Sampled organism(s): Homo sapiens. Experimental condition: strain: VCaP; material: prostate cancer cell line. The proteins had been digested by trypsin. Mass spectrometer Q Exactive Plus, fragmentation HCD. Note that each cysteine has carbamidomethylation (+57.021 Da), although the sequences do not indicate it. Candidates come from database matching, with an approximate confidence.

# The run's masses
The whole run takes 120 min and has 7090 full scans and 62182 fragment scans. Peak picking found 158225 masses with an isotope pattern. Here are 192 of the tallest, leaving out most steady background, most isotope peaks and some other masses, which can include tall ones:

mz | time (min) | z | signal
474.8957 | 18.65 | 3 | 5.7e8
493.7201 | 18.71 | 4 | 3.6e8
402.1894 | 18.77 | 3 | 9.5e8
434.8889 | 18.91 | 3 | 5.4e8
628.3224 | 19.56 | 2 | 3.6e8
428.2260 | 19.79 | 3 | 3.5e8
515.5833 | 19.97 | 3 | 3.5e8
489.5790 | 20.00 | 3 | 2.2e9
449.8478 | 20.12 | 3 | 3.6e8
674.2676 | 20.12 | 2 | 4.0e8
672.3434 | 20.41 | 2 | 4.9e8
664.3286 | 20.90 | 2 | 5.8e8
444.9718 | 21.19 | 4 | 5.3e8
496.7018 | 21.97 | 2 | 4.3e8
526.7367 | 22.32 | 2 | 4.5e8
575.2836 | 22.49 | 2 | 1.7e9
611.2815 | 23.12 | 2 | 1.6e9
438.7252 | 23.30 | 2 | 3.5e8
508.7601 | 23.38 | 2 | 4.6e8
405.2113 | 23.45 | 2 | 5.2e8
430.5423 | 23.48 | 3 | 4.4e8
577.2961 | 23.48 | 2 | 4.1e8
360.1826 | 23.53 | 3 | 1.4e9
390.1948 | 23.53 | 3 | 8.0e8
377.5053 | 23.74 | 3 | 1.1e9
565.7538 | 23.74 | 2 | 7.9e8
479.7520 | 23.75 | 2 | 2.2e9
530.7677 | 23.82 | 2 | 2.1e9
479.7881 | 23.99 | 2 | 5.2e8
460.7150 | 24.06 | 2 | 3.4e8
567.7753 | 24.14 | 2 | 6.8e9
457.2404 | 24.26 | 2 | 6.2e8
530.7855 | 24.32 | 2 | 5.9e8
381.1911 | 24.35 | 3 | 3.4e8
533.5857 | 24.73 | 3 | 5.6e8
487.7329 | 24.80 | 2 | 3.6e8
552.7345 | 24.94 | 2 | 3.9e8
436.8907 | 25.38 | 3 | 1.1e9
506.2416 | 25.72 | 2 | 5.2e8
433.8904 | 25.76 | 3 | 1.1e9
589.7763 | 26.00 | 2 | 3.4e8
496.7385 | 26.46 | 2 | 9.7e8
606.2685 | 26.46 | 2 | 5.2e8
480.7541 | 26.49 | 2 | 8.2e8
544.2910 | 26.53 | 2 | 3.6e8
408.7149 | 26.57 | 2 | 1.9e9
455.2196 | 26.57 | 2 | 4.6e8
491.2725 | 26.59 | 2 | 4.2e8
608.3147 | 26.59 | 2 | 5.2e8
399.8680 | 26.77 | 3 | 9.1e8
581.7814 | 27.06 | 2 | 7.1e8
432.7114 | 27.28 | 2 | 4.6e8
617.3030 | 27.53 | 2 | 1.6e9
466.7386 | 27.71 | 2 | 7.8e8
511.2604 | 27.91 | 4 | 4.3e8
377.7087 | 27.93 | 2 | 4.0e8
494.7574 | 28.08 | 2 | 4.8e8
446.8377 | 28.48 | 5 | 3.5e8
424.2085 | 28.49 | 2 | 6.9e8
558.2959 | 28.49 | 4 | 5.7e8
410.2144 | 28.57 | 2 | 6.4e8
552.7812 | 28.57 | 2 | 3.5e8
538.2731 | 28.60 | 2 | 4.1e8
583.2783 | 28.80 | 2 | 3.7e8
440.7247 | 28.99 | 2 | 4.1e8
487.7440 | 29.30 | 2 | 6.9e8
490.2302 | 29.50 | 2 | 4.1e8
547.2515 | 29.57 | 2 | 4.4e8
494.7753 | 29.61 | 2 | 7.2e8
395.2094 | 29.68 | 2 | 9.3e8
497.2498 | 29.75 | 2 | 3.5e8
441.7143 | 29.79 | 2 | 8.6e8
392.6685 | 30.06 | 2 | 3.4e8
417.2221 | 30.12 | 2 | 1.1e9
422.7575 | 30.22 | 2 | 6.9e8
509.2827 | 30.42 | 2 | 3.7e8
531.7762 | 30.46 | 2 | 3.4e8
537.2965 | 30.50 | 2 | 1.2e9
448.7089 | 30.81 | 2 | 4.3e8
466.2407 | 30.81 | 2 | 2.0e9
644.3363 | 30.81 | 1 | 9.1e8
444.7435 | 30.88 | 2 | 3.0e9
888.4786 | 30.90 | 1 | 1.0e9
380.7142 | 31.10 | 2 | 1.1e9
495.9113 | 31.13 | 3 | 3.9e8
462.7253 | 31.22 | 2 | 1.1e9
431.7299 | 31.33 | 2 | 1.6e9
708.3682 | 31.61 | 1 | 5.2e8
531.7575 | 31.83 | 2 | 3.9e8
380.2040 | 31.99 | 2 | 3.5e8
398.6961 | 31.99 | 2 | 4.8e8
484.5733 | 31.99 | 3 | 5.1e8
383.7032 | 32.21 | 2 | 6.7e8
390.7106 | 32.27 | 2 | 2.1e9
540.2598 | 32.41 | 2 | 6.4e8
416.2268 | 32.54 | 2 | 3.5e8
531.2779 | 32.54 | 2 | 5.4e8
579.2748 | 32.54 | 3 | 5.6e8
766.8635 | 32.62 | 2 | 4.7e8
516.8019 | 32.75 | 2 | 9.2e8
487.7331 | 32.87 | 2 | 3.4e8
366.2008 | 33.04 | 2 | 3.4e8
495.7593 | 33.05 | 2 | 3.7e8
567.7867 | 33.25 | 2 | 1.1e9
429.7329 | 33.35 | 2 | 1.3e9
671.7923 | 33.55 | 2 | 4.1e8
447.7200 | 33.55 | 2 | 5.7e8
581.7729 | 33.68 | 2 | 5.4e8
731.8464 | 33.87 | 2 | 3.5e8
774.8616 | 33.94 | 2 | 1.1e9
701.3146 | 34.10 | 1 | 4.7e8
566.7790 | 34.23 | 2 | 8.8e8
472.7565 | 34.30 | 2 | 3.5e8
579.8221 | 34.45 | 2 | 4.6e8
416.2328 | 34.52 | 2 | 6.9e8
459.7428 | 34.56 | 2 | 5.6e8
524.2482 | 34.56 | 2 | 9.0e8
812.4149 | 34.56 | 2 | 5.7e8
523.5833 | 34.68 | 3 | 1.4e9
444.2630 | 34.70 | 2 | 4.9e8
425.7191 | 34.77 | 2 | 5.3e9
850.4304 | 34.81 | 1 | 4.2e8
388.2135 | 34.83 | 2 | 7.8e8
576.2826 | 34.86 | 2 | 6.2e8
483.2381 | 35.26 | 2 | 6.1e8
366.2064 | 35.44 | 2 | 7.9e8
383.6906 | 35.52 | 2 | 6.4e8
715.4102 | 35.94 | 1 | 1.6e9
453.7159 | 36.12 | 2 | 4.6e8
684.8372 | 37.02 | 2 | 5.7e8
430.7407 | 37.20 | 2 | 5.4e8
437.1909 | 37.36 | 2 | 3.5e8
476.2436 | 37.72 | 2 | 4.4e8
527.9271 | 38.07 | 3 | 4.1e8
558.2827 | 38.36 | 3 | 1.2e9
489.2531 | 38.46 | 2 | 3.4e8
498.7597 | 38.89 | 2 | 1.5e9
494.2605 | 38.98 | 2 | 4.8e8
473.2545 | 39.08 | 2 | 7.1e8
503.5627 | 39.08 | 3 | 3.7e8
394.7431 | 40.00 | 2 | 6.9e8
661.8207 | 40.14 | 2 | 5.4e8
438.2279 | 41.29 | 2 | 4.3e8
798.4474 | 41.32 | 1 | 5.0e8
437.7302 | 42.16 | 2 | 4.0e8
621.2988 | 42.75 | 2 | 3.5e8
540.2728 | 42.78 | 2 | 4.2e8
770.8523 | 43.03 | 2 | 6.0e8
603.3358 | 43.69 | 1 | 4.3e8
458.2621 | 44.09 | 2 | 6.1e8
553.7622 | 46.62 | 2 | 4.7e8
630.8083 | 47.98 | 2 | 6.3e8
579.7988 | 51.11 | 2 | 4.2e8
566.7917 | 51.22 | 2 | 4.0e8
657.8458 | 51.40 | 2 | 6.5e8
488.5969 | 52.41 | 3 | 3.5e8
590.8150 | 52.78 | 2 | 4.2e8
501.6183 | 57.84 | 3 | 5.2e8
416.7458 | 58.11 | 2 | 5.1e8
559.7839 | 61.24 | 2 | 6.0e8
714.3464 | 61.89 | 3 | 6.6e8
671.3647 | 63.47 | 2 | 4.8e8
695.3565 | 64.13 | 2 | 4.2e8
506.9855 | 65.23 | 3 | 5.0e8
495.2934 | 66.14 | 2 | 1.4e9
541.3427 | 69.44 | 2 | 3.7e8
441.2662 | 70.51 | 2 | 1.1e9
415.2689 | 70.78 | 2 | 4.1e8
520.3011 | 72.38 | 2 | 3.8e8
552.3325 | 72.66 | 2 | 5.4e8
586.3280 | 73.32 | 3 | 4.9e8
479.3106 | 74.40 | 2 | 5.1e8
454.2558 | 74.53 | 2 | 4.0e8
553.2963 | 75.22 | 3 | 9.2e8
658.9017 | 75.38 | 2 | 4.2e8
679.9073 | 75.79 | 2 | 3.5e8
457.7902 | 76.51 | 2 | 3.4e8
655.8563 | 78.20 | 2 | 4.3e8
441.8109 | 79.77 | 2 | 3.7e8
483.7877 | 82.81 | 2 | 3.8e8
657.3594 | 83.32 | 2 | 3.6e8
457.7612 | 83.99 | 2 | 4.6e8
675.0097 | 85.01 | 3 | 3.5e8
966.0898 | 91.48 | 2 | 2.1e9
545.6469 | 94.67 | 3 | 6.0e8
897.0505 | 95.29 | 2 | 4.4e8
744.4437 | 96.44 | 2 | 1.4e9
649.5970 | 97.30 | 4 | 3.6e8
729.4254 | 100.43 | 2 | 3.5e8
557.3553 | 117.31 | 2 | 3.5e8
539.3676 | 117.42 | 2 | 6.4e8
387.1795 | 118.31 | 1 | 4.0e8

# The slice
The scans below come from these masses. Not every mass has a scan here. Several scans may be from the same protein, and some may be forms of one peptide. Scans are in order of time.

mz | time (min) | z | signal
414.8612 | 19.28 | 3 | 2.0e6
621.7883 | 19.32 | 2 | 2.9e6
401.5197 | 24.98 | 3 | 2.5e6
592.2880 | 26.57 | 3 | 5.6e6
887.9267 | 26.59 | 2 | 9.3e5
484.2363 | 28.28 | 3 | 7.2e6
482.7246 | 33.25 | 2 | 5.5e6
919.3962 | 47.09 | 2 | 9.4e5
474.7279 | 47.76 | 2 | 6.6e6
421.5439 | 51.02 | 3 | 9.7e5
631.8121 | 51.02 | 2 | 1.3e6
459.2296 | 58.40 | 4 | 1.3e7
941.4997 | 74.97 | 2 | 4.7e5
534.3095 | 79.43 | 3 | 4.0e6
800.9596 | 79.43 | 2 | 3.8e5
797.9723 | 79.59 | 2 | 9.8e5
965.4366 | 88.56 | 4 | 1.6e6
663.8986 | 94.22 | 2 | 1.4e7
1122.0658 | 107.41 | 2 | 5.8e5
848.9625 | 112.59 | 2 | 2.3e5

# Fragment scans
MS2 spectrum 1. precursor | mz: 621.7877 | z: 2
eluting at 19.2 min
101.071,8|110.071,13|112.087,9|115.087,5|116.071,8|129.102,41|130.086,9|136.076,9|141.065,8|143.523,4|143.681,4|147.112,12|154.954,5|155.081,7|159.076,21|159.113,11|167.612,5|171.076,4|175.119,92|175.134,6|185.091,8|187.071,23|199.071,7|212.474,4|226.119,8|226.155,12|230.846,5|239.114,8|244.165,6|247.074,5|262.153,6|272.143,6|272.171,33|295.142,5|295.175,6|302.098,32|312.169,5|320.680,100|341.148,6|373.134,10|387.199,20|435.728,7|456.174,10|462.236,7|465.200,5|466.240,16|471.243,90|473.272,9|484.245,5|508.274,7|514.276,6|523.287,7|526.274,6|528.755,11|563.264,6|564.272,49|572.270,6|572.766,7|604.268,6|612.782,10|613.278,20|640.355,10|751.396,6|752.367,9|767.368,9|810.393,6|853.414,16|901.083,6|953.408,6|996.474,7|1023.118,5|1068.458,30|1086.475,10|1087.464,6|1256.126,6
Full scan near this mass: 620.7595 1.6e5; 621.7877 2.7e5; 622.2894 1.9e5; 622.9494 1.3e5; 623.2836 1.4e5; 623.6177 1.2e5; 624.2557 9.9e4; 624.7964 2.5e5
Interpreted peaks: 112.087 is R-NH3 immonium | 159.076 is a2 | 175.119 is y1 | 187.071 is b2 | 302.098 is b3 | 312.169 is y5-NH3++ | 320.680 is y5++ | 373.134 is b4 | 387.199 is y3 | 435.728 is y7++ | 456.174 is b5-H2O | 462.236 is y8-H2O++ | 466.240 is int. PRPD | 471.243 is y8++ | 526.274 is y4-NH3 | 528.755 is y9++ | 564.272 is y10++ | 612.782 is parent-H2O++ | 613.278 is parent-NH3++ | 640.355 is y5 | 752.367 is y6-NH3 | 853.414 is y7-NH3 | 1068.458 is b10
Putative peptide: DADATEPRPDR - 99%

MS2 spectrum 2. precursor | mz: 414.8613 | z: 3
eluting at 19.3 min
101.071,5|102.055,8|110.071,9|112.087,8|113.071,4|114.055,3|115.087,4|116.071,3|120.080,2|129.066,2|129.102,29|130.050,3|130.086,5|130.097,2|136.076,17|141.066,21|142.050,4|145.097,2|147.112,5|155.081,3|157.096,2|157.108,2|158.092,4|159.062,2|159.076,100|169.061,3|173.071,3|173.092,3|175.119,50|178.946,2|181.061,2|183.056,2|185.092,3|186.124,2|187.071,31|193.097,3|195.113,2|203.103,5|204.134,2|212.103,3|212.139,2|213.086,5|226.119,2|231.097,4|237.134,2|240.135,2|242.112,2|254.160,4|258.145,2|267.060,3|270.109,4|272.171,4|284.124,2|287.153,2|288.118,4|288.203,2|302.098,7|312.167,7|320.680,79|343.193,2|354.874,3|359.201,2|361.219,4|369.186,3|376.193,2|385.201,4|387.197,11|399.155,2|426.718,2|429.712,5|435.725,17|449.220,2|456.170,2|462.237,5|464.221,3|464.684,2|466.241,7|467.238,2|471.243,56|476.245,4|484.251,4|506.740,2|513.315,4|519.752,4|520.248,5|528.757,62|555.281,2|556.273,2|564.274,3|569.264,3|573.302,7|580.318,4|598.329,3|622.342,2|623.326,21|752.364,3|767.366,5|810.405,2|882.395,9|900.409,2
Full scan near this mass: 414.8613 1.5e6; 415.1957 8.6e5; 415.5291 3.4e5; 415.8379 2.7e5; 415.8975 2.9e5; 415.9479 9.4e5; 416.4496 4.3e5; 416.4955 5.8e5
Same neutral mass as scan 1, at another charge and at about the same time. The peaks in common include scan 1's b3, y1, y3, y5++, y7++, y8++, y9++ and y10++.
Interpreted peaks: 102.055 is E immonium | 112.087 is R-NH3 immonium | 145.097 is int. AT-CO | 155.081 is int. AT-H2O | 157.108 is y1-H2O | 158.092 is y1-NH3 | 159.076 is a2 | 169.061 is b2-H2O | 173.092 is int. AT | 175.119 is y1 | 185.092 is int. PD-CO | 187.071 is b2 | 203.103 is int. TE-CO | 213.086 is int. PD | 231.097 is int. TE | 254.160 is int. PR | 270.109 is int. DAT-H2O | 288.118 is int. DAT | 302.098 is b3 | 312.167 is y5-NH3++ | 320.680 is y5++ | 369.186 is y3-H2O | 376.193 is y6-H2O++ | 385.201 is y6++ | 387.197 is y3 | 426.718 is y7-H2O++ | 435.725 is y7++ | 456.170 is b5-H2O | 462.237 is y8-H2O++ | 466.241 is int. PRPD | 471.243 is y8++ | 484.251 is int. TEPR | 519.752 is y9-H2O++ | 520.248 is y9-NH3++ | 528.757 is y9++ | 564.274 is y10++ | 622.342 is y5-H2O | 623.326 is y5-NH3 | 752.364 is y6-NH3
Putative peptide: DADATEPRPDR - 99%

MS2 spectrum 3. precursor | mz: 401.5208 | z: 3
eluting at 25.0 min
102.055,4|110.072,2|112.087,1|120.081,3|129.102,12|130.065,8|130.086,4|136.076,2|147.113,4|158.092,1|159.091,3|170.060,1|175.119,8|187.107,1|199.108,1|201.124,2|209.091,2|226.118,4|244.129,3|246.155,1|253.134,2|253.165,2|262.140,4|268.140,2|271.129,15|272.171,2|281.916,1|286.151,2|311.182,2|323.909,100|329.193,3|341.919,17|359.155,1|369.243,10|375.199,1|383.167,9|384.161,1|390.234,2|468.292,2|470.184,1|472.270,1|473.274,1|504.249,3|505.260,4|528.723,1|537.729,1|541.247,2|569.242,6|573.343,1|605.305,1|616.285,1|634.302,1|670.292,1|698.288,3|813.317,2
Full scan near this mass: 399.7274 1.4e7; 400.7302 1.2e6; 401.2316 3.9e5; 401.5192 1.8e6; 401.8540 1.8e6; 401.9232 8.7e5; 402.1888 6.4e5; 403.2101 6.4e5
Interpreted peaks: 102.055 is E immonium | 112.087 is R-NH3 immonium | 129.102 is y1-H2O | 130.086 is y1-NH3 | 147.113 is y1 | 159.091 is W immonium | 187.107 is y3-NH3++ | 244.129 is y2-H2O | 253.134 is y4++ | 262.140 is y2 | 268.140 is b2 | 383.167 is b3 | 390.234 is y3 | 505.260 is y4 | 528.723 is b8++ | 569.242 is b4 | 634.302 is y5 | 670.292 is a5 | 698.288 is b5 | 813.317 is b6
Putative peptide: [Gln->pyro-Glu]-QRDWEDKDK - 99%

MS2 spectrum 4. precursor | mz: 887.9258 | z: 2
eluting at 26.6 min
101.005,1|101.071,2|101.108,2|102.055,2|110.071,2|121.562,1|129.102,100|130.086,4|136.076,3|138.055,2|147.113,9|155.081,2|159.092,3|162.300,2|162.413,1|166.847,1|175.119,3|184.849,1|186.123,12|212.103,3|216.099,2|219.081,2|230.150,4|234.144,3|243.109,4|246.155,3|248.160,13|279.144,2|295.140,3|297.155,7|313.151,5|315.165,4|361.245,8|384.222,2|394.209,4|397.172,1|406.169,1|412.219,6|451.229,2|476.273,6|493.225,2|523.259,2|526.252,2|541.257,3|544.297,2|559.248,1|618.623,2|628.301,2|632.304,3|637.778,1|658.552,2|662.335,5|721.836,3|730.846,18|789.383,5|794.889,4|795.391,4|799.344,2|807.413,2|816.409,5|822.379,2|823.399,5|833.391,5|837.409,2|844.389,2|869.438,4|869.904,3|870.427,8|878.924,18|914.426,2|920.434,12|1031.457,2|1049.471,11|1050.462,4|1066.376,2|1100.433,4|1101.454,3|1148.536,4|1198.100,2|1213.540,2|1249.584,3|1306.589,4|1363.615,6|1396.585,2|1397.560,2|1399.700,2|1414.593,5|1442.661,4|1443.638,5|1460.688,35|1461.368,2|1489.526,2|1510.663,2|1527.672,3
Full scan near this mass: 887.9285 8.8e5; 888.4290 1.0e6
Interpreted peaks: 101.108 is K immonium | 102.055 is a1 | 129.102 is y1-H2O | 130.086 is y1-NH3 | 147.113 is y1 | 155.081 is int. PG | 186.123 is int. GK | 212.103 is int. PGG | 216.099 is int. GGT | 230.150 is y2-H2O | 248.160 is y2 | 297.155 is b3-H2O | 313.151 is int. PGGT | 315.165 is b3 | 361.245 is y3 | 384.222 is a4 | 394.209 is b4-H2O | 412.219 is b4 | 451.229 is b5-H2O | 476.273 is y4 | 526.252 is b6 | 541.257 is int. PGGTVE | 662.335 is y6 | 721.836 is y15-H2O++ | 730.846 is y15++ | 794.889 is y16++ | 795.391 is y16++ isotope | 823.399 is y17++ | 833.391 is y8 | 837.409 is b9-H2O | 878.924 is parent-H2O++ | 920.434 is y9 | 1031.457 is y10-H2O | 1049.471 is y10 | 1148.536 is y11 | 1249.584 is y12 | 1306.589 is y13 | 1363.615 is y14 | 1396.585 is b15-H2O | 1397.560 is b15-NH3 | 1414.593 is b15 | 1442.661 is y15-H2O | 1443.638 is y15-NH3 | 1460.688 is y15 | 1510.663 is b16-NH3 | 1527.672 is b16
Putative peptide: EGKPGGTVESGNGEDLTK - 99%

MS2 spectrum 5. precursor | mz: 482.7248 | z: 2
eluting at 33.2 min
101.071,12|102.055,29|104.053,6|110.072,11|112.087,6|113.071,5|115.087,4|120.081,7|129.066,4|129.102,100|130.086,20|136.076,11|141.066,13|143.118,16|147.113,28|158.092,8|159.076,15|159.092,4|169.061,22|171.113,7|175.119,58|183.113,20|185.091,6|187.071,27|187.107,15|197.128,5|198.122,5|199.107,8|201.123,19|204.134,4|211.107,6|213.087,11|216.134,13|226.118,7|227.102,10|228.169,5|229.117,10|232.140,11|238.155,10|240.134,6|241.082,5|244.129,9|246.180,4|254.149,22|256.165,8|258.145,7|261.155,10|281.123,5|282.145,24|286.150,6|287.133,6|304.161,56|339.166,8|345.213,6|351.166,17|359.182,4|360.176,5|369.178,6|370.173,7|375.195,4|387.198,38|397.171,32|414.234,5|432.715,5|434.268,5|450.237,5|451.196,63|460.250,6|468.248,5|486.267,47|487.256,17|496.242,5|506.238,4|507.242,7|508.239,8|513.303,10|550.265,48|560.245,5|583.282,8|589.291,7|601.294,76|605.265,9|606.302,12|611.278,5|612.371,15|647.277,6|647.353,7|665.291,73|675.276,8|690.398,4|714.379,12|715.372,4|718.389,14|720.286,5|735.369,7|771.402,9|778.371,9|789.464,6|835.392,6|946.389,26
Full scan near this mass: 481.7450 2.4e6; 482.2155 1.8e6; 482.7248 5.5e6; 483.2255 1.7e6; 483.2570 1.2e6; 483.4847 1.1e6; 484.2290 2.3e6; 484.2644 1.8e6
Interpreted peaks: 102.055 is a1 | 104.053 is M immonium | 112.087 is R-NH3 immonium | 158.092 is y1-NH3 | 159.076 is a2 | 169.061 is b2-H2O | 175.119 is y1 | 187.071 is b2 | 282.145 is b3-H2O | 286.150 is y2-H2O | 287.133 is y2-NH3 | 304.161 is y2 | 387.198 is y3-CH4SO | 397.171 is b4-H2O | 451.196 is y3 | 486.267 is y4-CH4SO | 496.242 is b5-H2O | 550.265 is y4 | 601.294 is y5-CH4SO | 647.277 is y5-H2O | 665.291 is y5 | 714.379 is y6-CH4SO | 771.402 is y7-CH4SO | 778.371 is y6 | 835.392 is y7
Putative peptide: EGLDVM[Oxidation]ER - 99%

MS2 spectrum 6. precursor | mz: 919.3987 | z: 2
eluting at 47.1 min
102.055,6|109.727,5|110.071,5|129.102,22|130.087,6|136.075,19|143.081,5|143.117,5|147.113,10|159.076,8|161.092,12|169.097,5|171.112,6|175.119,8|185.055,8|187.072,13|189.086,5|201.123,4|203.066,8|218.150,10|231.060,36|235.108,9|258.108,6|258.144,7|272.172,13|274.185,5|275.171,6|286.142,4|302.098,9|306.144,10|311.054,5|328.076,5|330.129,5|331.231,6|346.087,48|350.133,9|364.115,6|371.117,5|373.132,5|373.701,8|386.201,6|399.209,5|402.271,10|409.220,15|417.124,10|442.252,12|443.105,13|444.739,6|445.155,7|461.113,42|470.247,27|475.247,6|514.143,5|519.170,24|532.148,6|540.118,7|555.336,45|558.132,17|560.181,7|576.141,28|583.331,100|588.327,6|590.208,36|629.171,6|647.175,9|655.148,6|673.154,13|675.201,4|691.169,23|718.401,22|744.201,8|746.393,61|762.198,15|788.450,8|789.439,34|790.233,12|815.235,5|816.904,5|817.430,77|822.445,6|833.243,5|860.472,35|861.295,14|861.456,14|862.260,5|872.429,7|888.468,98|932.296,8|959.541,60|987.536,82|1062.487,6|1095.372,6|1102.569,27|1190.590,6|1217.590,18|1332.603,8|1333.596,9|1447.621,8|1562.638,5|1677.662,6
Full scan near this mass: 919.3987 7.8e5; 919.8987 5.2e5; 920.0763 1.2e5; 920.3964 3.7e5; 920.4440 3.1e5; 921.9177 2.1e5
Interpreted peaks: 136.075 is Y immonium | 143.081 is y2-H2O | 161.092 is y2 | 258.108 is y3-H2O | 286.142 is int. AVD | 302.098 is int. DDA | 306.144 is int. YAA | 330.129 is int. VDD | 346.087 is int. DDD | 373.132 is y4-H2O | 399.209 is b3 | 417.124 is int. DDDA | 442.252 is a4 | 444.739 is b8++ | 445.155 is int. VDDD | 461.113 is int. DDDD | 470.247 is b4 | 555.336 is a5 | 583.331 is b5 | 718.401 is a6 | 746.393 is b6 | 789.439 is a7 | 817.430 is b7 | 833.243 is y8-H2O | 860.472 is a8 | 888.468 is b8 | 959.541 is a9 | 987.536 is b9 | 1102.569 is b10 | 1217.590 is b11
Putative peptide: RNQAIYAAVDDDDDDAA - 99%

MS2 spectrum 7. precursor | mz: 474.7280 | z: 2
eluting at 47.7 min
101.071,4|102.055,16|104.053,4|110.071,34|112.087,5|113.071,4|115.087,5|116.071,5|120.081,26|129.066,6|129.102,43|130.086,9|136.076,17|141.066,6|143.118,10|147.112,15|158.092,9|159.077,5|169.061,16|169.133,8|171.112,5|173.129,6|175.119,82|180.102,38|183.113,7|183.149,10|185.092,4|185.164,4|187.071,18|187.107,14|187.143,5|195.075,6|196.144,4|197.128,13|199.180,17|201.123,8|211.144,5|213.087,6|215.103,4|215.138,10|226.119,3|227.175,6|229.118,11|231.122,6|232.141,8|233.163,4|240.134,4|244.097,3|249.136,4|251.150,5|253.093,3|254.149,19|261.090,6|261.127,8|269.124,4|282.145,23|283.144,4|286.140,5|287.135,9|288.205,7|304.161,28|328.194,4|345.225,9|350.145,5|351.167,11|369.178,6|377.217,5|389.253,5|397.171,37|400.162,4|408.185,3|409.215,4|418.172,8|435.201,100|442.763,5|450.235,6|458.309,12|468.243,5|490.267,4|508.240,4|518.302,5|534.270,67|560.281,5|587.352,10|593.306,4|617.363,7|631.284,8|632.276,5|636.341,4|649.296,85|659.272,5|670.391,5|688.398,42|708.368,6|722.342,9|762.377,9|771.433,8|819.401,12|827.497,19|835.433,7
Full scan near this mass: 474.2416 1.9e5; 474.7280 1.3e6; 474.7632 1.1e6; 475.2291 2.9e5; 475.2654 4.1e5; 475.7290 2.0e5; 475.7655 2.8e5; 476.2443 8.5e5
Relative to scan 5, the neutral mass is about 15.99 Da lighter. The peaks in common include scan 5's b2, y1 and y2. Shifted by that mass: scan 5's y3 to 435.201, y4 to 534.270, y5 to 649.296, y6 to 762.377, y7 to 819.401.
Interpreted peaks: 102.055 is a1 | 104.053 is M immonium | 112.087 is R-NH3 immonium | 143.118 is int. GL-CO | 158.092 is y1-NH3 | 159.077 is a2 | 169.061 is b2-H2O | 171.112 is int. GL | 175.119 is y1 | 187.071 is b2 | 187.107 is int. DV-CO | 201.123 is int. LD-CO | 215.103 is int. DV | 229.118 is int. LD | 261.090 is int. ME | 282.145 is b3-H2O | 286.140 is int. GLD | 287.135 is y2-NH3 | 304.161 is y2 | 397.171 is b4-H2O | 418.172 is y3-NH3 | 435.201 is y3 | 534.270 is y4 | 631.284 is y5-H2O | 632.276 is y5-NH3 | 649.296 is y5 | 762.377 is y6 | 819.401 is y7
Putative peptide: EGLDVMER - 99%

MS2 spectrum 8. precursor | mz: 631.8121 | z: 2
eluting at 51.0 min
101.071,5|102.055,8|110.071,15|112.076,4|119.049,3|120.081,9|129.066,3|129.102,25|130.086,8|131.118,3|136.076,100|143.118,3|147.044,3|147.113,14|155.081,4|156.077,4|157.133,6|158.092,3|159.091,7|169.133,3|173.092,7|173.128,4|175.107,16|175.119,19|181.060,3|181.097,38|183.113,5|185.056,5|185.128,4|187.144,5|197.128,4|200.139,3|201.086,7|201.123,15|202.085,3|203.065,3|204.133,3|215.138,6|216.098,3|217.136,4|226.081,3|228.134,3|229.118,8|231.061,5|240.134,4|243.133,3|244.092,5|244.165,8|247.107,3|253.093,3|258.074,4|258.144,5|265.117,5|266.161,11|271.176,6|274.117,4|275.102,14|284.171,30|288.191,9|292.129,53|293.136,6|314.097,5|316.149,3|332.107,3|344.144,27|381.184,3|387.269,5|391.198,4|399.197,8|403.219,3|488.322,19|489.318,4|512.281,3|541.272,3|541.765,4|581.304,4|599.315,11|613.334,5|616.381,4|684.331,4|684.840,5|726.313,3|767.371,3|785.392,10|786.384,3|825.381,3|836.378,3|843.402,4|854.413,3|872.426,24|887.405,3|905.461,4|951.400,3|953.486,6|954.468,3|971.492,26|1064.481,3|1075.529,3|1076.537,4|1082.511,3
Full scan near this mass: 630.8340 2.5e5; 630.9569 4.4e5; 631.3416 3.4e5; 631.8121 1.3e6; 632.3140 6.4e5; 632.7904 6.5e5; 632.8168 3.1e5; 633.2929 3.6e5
Interpreted peaks: 101.071 is Q immonium | 110.071 is H immonium | 129.102 is y1-H2O | 130.086 is y1-NH3 | 136.076 is Y immonium | 147.113 is y1 | 159.091 is W immonium | 173.128 is int. SL-CO | 183.113 is int. SL-H2O | 200.139 is int. QV-CO | 201.123 is int. SL | 228.134 is int. QV | 229.118 is int. LD | 253.093 is int. DH | 266.161 is y2-H2O | 274.117 is b2-H2O | 275.102 is b2-NH3 | 284.171 is y2 | 292.129 is b2 | 316.149 is int. SLD | 381.184 is y3-H2O | 391.198 is b3 | 399.197 is y3 | 512.281 is y4 | 541.272 is y9-H2O++ | 541.765 is y9-NH3++ | 581.304 is y5-H2O | 599.315 is y5 | 785.392 is y6 | 854.413 is y7-H2O | 872.426 is y7 | 953.486 is y8-H2O | 954.468 is y8-NH3 | 971.492 is y8
Putative peptide: YQVSWSLDHK - 99%

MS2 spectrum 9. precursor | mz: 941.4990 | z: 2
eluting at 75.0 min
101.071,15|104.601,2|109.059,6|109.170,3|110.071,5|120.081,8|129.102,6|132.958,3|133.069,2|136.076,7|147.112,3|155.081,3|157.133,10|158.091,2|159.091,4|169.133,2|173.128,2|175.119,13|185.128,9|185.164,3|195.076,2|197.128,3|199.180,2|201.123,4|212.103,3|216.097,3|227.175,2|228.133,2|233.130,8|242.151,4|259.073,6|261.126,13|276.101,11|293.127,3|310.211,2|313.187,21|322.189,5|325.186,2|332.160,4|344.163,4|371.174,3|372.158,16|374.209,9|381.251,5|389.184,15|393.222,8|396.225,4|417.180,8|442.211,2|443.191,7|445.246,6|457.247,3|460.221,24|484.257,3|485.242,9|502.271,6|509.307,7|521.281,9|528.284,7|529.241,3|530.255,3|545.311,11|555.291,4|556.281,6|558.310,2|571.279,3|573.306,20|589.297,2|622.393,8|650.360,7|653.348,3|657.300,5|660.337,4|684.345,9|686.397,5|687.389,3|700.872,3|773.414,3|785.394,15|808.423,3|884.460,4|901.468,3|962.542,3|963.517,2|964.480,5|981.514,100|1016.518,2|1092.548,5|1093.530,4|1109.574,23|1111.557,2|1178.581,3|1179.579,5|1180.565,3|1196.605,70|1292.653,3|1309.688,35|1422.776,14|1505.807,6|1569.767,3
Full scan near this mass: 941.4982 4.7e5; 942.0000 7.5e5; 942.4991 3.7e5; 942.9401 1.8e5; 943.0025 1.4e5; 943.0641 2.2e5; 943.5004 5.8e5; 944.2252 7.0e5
Interpreted peaks: 101.071 is Q immonium | 120.081 is F immonium | 136.076 is Y immonium | 157.133 is a2 | 158.091 is y1-NH3 | 169.133 is int. PV-CO | 173.128 is int. LS-CO | 175.119 is y1 | 185.128 is b2 | 197.128 is int. PV | 199.180 is int. LL-CO | 201.123 is int. LS | 216.097 is int. SQ | 227.175 is int. LL | 233.130 is int. M[Oxidation]L-CO | 242.151 is int. LQ | 261.126 is int. M[Oxidation]L | 276.101 is int. QM[Oxidation] | 313.187 is b3 | 322.189 is y2 | 325.186 is int. QPV | 374.209 is int. M[Oxidation]LL | 389.184 is int. LQM[Oxidation] | 393.222 is y3 | 396.225 is b4-CH4SO | 442.211 is b4-H2O | 443.191 is b4-NH3 | 460.221 is b4 | 502.271 is int. LQM[Oxidation]L | 509.307 is b5-CH4SO | 521.281 is y4 | 545.311 is a5 | 555.291 is y9++ | 556.281 is b5-NH3 | 573.306 is b5 | 589.297 is int. PVTYQ | 622.393 is b6-CH4SO | 660.337 is int. PVTYQA | 684.345 is y5 | 773.414 is b7 | 785.394 is y6 | 884.460 is y7 | 964.480 is y8-NH3 | 981.514 is y8 | 1092.548 is y9-NH3 | 1109.574 is y9 | 1179.579 is y10-NH3 | 1196.605 is y10 | 1292.653 is y11-NH3 | 1309.688 is y11 | 1422.776 is y12 | 1505.807 is y13-CH4SO
Putative peptide: ALQM[Oxidation]LLSQPVTYQAFR - 99%

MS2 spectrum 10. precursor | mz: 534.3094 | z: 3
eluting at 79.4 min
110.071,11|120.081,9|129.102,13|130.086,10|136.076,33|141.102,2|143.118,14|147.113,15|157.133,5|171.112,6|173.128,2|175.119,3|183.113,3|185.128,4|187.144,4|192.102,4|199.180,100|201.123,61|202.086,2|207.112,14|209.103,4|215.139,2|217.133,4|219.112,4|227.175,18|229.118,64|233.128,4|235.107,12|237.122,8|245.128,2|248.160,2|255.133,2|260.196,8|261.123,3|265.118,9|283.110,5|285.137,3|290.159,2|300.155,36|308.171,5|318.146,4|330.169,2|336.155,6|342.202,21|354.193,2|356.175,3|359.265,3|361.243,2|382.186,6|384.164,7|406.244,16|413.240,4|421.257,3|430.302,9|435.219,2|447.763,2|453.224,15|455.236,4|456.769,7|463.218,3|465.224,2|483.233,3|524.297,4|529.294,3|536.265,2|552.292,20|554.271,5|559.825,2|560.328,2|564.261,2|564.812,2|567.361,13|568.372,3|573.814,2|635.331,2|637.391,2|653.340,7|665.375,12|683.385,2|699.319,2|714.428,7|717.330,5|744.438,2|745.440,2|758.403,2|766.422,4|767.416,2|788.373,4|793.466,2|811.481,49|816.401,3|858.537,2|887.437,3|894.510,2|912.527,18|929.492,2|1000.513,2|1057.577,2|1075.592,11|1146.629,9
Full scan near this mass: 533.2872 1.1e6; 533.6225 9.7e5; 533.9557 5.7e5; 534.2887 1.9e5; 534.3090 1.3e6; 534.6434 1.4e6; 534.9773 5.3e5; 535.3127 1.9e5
Interpreted peaks: 110.071 is H immonium | 120.081 is F immonium | 129.102 is y1-H2O | 130.086 is y1-NH3 | 136.076 is Y immonium | 143.118 is int. AV-CO | 147.113 is y1 | 157.133 is int. LA-CO | 171.112 is int. AV | 185.128 is int. LA | 199.180 is a2 | 201.123 is int. ID-CO | 207.112 is int. AY-CO | 209.103 is int. HA | 217.133 is int. PF-CO | 227.175 is b2 | 229.118 is int. ID | 235.107 is int. AY | 237.122 is int. YT-CO | 245.128 is int. PF | 260.196 is y2 | 265.118 is int. YT | 300.155 is int. DLA | 308.171 is int. HAV | 318.146 is int. AYT-H2O | 336.155 is int. AYT | 342.202 is b3 | 359.265 is y3 | 382.186 is int. PFH | 406.244 is y7++ | 413.240 is int. IDLA | 421.257 is int. HAVL | 430.302 is y4 | 447.763 is y8-H2O++ | 453.224 is int. PFHA | 455.236 is int. FHAV | 456.769 is y8++ | 463.218 is int. DLAY | 483.233 is int. TPFH | 529.294 is y9-H2O++ | 552.292 is int. PFHAV | 564.812 is y10-H2O++ | 567.361 is y5 | 573.814 is y10++ | 665.375 is int. PFHAVL | 714.428 is y6 | 811.481 is y7 | 894.510 is y8-H2O | 912.527 is y8 | 1057.577 is y9-H2O | 1075.592 is y9 | 1146.629 is y10
Putative peptide: LIDLAYTPFHAVLK - 99%

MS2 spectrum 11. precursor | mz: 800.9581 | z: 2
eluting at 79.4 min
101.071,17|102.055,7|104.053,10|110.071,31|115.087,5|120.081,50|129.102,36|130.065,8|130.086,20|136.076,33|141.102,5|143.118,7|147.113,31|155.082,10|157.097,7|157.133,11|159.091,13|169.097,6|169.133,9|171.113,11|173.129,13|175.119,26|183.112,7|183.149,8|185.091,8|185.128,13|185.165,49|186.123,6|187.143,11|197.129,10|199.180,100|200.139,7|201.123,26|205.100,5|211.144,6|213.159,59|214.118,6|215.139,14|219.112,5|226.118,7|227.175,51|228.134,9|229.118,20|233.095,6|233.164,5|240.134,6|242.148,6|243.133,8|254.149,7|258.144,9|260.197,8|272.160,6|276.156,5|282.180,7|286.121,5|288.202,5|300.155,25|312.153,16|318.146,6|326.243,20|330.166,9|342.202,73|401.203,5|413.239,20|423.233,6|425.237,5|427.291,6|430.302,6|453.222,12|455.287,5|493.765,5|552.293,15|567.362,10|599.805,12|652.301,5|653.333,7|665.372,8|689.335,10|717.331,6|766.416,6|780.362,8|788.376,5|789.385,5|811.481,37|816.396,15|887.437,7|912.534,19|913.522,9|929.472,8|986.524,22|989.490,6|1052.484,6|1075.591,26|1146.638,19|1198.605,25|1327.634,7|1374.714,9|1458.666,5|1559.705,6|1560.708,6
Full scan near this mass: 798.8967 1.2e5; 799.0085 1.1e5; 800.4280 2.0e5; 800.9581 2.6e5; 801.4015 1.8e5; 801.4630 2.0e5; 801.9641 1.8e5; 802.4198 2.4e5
Same neutral mass as scan 10, at another charge and at about the same time. Recurring here: scan 10's y1, y2, y4, y5, y7, y8, y9 and y10.
Interpreted peaks: 110.071 is H immonium | 120.081 is F immonium | 129.102 is y1-H2O | 130.086 is y1-NH3 | 136.076 is Y immonium | 147.113 is y1 | 199.180 is a2 | 227.175 is b2 | 260.197 is y2 | 300.155 is int. DLA | 342.202 is b3 | 413.239 is int. IDLA | 427.291 is a4 | 430.302 is y4 | 453.222 is int. PFHA | 455.287 is b4 | 552.293 is int. PFHAV | 567.362 is y5 | 665.372 is int. PFHAVL | 811.481 is y7 | 912.534 is y8 | 1075.591 is y9 | 1146.638 is y10
Putative peptide: LIDLAYTPFHAVLK - 99%

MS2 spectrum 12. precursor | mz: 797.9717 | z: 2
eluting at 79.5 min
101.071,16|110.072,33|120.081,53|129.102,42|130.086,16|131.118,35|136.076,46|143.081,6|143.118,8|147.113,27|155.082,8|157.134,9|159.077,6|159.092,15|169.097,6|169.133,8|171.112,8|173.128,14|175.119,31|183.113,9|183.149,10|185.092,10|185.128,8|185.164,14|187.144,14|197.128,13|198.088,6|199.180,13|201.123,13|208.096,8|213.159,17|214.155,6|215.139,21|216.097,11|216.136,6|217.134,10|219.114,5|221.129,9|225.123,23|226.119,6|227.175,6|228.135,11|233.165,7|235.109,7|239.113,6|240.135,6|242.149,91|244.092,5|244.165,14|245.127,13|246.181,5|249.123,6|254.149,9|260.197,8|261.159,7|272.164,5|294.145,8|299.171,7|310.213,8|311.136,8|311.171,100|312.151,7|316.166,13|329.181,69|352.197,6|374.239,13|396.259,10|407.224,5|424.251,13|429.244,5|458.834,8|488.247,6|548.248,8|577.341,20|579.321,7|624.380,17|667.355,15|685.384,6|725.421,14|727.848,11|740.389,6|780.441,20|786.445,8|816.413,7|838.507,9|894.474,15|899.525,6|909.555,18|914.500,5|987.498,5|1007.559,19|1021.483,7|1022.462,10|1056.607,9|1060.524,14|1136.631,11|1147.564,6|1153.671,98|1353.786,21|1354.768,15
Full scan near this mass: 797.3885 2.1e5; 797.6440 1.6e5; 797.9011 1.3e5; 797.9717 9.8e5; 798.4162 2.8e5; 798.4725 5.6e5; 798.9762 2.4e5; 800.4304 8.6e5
Interpreted peaks: 101.071 is Q immonium | 110.072 is H immonium | 120.081 is F immonium | 129.102 is y1-H2O | 130.086 is y1-NH3 | 147.113 is y1 | 157.134 is int. AL-CO | 173.128 is int. SL-CO | 183.113 is int. SL-H2O | 185.128 is int. AL | 187.144 is int. LT-CO | 197.128 is int. LT-H2O | 198.088 is int. QS-H2O | 201.123 is int. SL | 214.155 is a2 | 215.139 is int. LT | 216.097 is int. QS | 217.134 is int. PF-CO | 219.114 is int. FA | 225.123 is b2-NH3 | 228.135 is int. LN | 239.113 is int. TH | 242.149 is b2 | 245.127 is int. PF | 260.197 is y2 | 311.171 is b3-H2O | 312.151 is b3-NH3 | 316.166 is int. PFA | 329.181 is b3 | 352.197 is int. LTH | 374.239 is y3 | 424.251 is b4-H2O | 577.341 is y10++ | 624.380 is y5 | 667.355 is int. PFALTH | 838.507 is y7 | 909.555 is y8 | 1153.671 is y10 | 1353.786 is y12
Putative peptide: LQSLPFALTHLNLK - 99%

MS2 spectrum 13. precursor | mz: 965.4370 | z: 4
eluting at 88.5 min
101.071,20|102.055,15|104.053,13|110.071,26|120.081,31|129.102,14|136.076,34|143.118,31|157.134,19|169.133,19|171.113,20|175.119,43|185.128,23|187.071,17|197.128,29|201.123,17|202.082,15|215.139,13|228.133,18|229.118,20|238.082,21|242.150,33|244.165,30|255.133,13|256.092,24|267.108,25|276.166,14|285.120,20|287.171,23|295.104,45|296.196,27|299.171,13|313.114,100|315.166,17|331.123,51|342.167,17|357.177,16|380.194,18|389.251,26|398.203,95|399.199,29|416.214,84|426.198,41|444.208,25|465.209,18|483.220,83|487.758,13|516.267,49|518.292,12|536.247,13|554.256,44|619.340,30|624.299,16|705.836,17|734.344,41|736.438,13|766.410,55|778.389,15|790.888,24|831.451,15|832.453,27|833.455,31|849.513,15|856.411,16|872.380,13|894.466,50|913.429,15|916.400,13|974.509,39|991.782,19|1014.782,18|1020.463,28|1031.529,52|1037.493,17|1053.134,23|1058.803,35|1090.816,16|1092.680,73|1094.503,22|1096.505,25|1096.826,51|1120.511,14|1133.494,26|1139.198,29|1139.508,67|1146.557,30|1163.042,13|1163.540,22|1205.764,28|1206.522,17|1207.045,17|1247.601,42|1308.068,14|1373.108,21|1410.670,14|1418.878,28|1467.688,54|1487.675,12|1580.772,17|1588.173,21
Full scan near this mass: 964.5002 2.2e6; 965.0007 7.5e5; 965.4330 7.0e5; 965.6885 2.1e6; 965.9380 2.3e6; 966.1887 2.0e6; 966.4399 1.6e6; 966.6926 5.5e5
Interpreted peaks: 101.071 is Q immonium | 102.055 is a1 | 104.053 is M immonium | 110.071 is H immonium | 120.081 is F immonium | 136.076 is Y immonium | 143.118 is int. GI-CO | 157.134 is int. AI-CO | 171.113 is int. GI | 175.119 is y1 | 185.128 is int. AI | 187.071 is b2 | 197.128 is int. LT-H2O | 201.123 is int. ID-CO | 202.082 is int. SN | 215.139 is int. LT | 228.133 is int. NL | 229.118 is int. ID | 242.150 is int. IGA | 256.092 is b3-H2O | 276.166 is y2 | 299.171 is int. GIGA | 313.114 is b4-H2O | 315.166 is int. SNL | 331.123 is b4 | 357.177 is int. GAID | 389.251 is y3 | 416.214 is a5 | 426.198 is b5-H2O | 444.208 is b5 | 483.220 is b6-H2O | 516.267 is y8++ | 518.292 is y4 | 554.256 is b7-H2O | 619.340 is y5 | 624.299 is y10++ | 705.836 is y11++ | 734.344 is y12++ | 766.410 is y6 | 790.888 is y13++ | 856.411 is y14++ | 894.466 is y7 | 913.429 is y15++ | 1020.463 is y25+++ | 1031.529 is y8 | 1037.493 is y17++ | 1058.803 is y26+++ | 1094.503 is y18++ | 1096.505 is y27+++ | 1146.557 is y9 | 1163.042 is y19++ | 1163.540 is y19++ isotope | 1247.601 is y10 | 1373.108 is y22++ | 1410.670 is y11 | 1467.688 is y12 | 1580.772 is y13
Putative peptide: EGSGIGAIDSNLDW[Dioxidation]SHNFTNMLGYTDHQFTELTR - 85%

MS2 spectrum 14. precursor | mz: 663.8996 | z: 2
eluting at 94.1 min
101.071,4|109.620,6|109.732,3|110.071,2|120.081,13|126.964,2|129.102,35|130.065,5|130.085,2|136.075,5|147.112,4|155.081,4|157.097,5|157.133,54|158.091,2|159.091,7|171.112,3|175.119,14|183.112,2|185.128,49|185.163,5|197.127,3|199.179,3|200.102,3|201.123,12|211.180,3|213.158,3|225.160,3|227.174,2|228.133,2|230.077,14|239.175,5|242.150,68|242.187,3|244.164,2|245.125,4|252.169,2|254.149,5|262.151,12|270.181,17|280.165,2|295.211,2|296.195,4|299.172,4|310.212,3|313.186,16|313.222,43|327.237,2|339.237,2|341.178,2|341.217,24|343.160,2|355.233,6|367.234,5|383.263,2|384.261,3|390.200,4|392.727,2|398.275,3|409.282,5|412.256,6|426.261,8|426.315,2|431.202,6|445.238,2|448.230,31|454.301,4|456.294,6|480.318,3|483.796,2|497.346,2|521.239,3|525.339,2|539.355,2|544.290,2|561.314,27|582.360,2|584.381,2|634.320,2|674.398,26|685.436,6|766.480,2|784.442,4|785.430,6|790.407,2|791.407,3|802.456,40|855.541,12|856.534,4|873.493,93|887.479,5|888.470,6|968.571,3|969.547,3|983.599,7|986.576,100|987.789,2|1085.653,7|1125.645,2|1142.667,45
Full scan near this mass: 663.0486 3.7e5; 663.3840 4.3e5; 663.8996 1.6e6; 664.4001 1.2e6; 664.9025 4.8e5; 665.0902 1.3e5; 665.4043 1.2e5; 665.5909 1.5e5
Interpreted peaks: 101.071 is Q immonium | 129.102 is int. GV-CO | 157.097 is int. GV | 157.133 is a2 | 158.091 is y1-NH3 | 159.091 is W immonium | 171.112 is int. LG | 175.119 is y1 | 185.128 is b2 | 185.163 is int. VL-CO | 199.179 is int. LI-CO | 200.102 is int. AQ | 213.158 is int. VL | 227.174 is int. LI | 242.150 is b3 | 245.125 is y2-NH3 | 262.151 is y2 | 270.181 is int. LGV | 313.186 is int. LAQ | 313.222 is a4 | 341.217 is b4 | 355.233 is int. QLI | 383.263 is int. LGVL | 392.727 is y6-H2O++ | 412.256 is int. VLAQ | 431.202 is y3-NH3 | 448.230 is y3 | 454.301 is b5 | 497.346 is a6 | 525.339 is b6 | 544.290 is y4-NH3 | 561.314 is y4 | 674.398 is y5 | 766.480 is b8 | 784.442 is y6-H2O | 785.430 is y6-NH3 | 802.456 is y6 | 873.493 is y7 | 968.571 is y8-H2O | 969.547 is y8-NH3 | 986.576 is y8 | 1085.653 is y9 | 1125.645 is y10-NH3 | 1142.667 is y10
Putative peptide: ALGVLAQLIWSR - 99%

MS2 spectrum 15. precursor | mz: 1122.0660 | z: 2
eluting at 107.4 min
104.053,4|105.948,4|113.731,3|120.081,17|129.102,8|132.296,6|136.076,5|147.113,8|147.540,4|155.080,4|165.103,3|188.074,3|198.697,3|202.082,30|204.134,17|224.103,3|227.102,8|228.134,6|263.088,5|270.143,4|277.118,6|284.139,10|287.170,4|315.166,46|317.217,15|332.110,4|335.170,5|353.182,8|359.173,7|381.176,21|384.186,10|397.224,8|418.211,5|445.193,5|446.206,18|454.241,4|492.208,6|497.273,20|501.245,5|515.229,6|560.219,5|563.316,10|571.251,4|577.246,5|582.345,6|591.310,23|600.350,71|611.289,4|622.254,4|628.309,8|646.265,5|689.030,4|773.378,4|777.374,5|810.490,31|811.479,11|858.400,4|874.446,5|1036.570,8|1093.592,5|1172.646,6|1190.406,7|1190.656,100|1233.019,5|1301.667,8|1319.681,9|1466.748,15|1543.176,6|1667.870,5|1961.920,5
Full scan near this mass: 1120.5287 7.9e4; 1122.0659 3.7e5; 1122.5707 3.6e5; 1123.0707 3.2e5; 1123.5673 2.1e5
Interpreted peaks: 104.053 is M immonium | 120.081 is F immonium | 129.102 is y1-H2O | 147.113 is y1 | 155.080 is int. PG | 202.082 is b2 | 204.134 is y2 | 227.102 is int. EP | 228.134 is int. NL | 263.088 is int. MM | 277.118 is int. FE | 284.139 is int. PW | 287.170 is a3 | 315.166 is b3 | 317.217 is y3 | 359.173 is int. NLM | 381.176 is int. EPGP | 397.224 is int. LPW | 418.211 is a4 | 446.206 is b4 | 454.241 is int. PWLG | 560.219 is b5-NH3 | 577.246 is b5 | 591.310 is int. PGPEPL | 600.350 is y5 | 646.265 is b6-H2O | 810.490 is y7 | 1036.570 is y9 | 1093.592 is y10 | 1172.646 is y11-H2O | 1190.656 is y11 | 1319.681 is y12 | 1466.748 is y13
Putative peptide: SNLMMSLFEPGPEPLPWLGK - 99%

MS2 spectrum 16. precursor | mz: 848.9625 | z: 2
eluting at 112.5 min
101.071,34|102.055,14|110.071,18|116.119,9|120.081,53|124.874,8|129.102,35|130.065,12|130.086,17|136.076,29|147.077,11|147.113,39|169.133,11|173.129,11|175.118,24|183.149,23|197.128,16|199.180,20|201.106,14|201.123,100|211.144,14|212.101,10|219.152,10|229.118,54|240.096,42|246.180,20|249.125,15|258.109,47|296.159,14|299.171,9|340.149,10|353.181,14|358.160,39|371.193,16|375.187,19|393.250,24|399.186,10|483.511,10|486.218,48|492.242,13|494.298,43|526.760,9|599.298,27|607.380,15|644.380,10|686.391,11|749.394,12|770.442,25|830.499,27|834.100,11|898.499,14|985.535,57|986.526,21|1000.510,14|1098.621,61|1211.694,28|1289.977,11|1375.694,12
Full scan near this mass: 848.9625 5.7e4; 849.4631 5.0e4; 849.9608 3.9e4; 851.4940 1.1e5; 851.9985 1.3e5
Interpreted peaks: 101.071 is Q immonium | 102.055 is E immonium | 120.081 is F immonium | 129.102 is y1-H2O | 130.086 is y1-NH3 | 136.076 is Y immonium | 147.113 is y1 | 201.123 is a2 | 229.118 is b2 | 240.096 is int. EQ-H2O | 246.180 is y2 | 249.125 is int. TF | 258.109 is int. EQ | 340.149 is b3-H2O | 353.181 is int. LEQ-H2O | 358.160 is b3 | 371.193 is int. LEQ | 393.250 is y3 | 486.218 is b4 | 492.242 is int. LSQY | 494.298 is y4 | 599.298 is b5 | 607.380 is y5 | 770.442 is y6 | 898.499 is y7 | 985.535 is y8 | 1098.621 is y9 | 1211.694 is y10
Putative peptide: DLEQILSQYITFVK - 99%

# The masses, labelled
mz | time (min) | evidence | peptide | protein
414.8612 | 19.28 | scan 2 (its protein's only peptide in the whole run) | DADATEPRPDR | SSTR5 (rests on one peptide)
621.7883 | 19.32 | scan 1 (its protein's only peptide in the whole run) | DADATEPRPDR | SSTR5 (rests on one peptide)
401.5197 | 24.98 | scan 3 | [Gln->pyro-Glu]-QRDWEDKDK | ZC3H13
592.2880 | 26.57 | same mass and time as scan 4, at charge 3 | EGKPGGTVESGNGEDLTK | DBR1
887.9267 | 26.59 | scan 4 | EGKPGGTVESGNGEDLTK | DBR1
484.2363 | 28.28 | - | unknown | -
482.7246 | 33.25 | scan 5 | EGLDVM[Oxidation]ER | MARCHF5
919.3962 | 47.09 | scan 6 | RNQAIYAAVDDDDDDAA | DBR1
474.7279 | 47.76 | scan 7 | EGLDVMER | MARCHF5
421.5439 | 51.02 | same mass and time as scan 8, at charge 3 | YQVSWSLDHK | SSR4
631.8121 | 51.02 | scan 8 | YQVSWSLDHK | SSR4
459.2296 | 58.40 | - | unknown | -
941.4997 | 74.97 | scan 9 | ALQM[Oxidation]LLSQPVTYQAFR | BCL2L13
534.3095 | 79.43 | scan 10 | LIDLAYTPFHAVLK | INTS14
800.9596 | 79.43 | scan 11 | LIDLAYTPFHAVLK | INTS14
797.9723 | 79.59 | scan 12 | LQSLPFALTHLNLK | SCRIB
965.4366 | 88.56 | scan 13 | EGSGIGAIDSNLDW[Dioxidation]SHNFTNMLGYTDHQFTELTR | CS
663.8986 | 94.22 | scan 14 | ALGVLAQLIWSR | CS
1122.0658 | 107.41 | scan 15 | SNLMMSLFEPGPEPLPWLGK | INTS14
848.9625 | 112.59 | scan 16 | DLEQILSQYITFVK | UCK2

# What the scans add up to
- Scans 4 and 6: 2 peptides of Lariat debranching enzyme (DBR1, Q9UK59). These scans cover residues 490-507 and 528-544 of its 544 residues.
- Scans 10, 11 and 15: 2 peptides of Integrator complex subunit 14 (INTS14, Q96SY0). These scans cover residues 204-217 and 346-365 of its 518 residues.
- Scans 13 and 14: 2 peptides of Citrate synthase, mitochondrial (CS, O75390). These scans cover residues 223-256 and 429-440 of its 466 residues.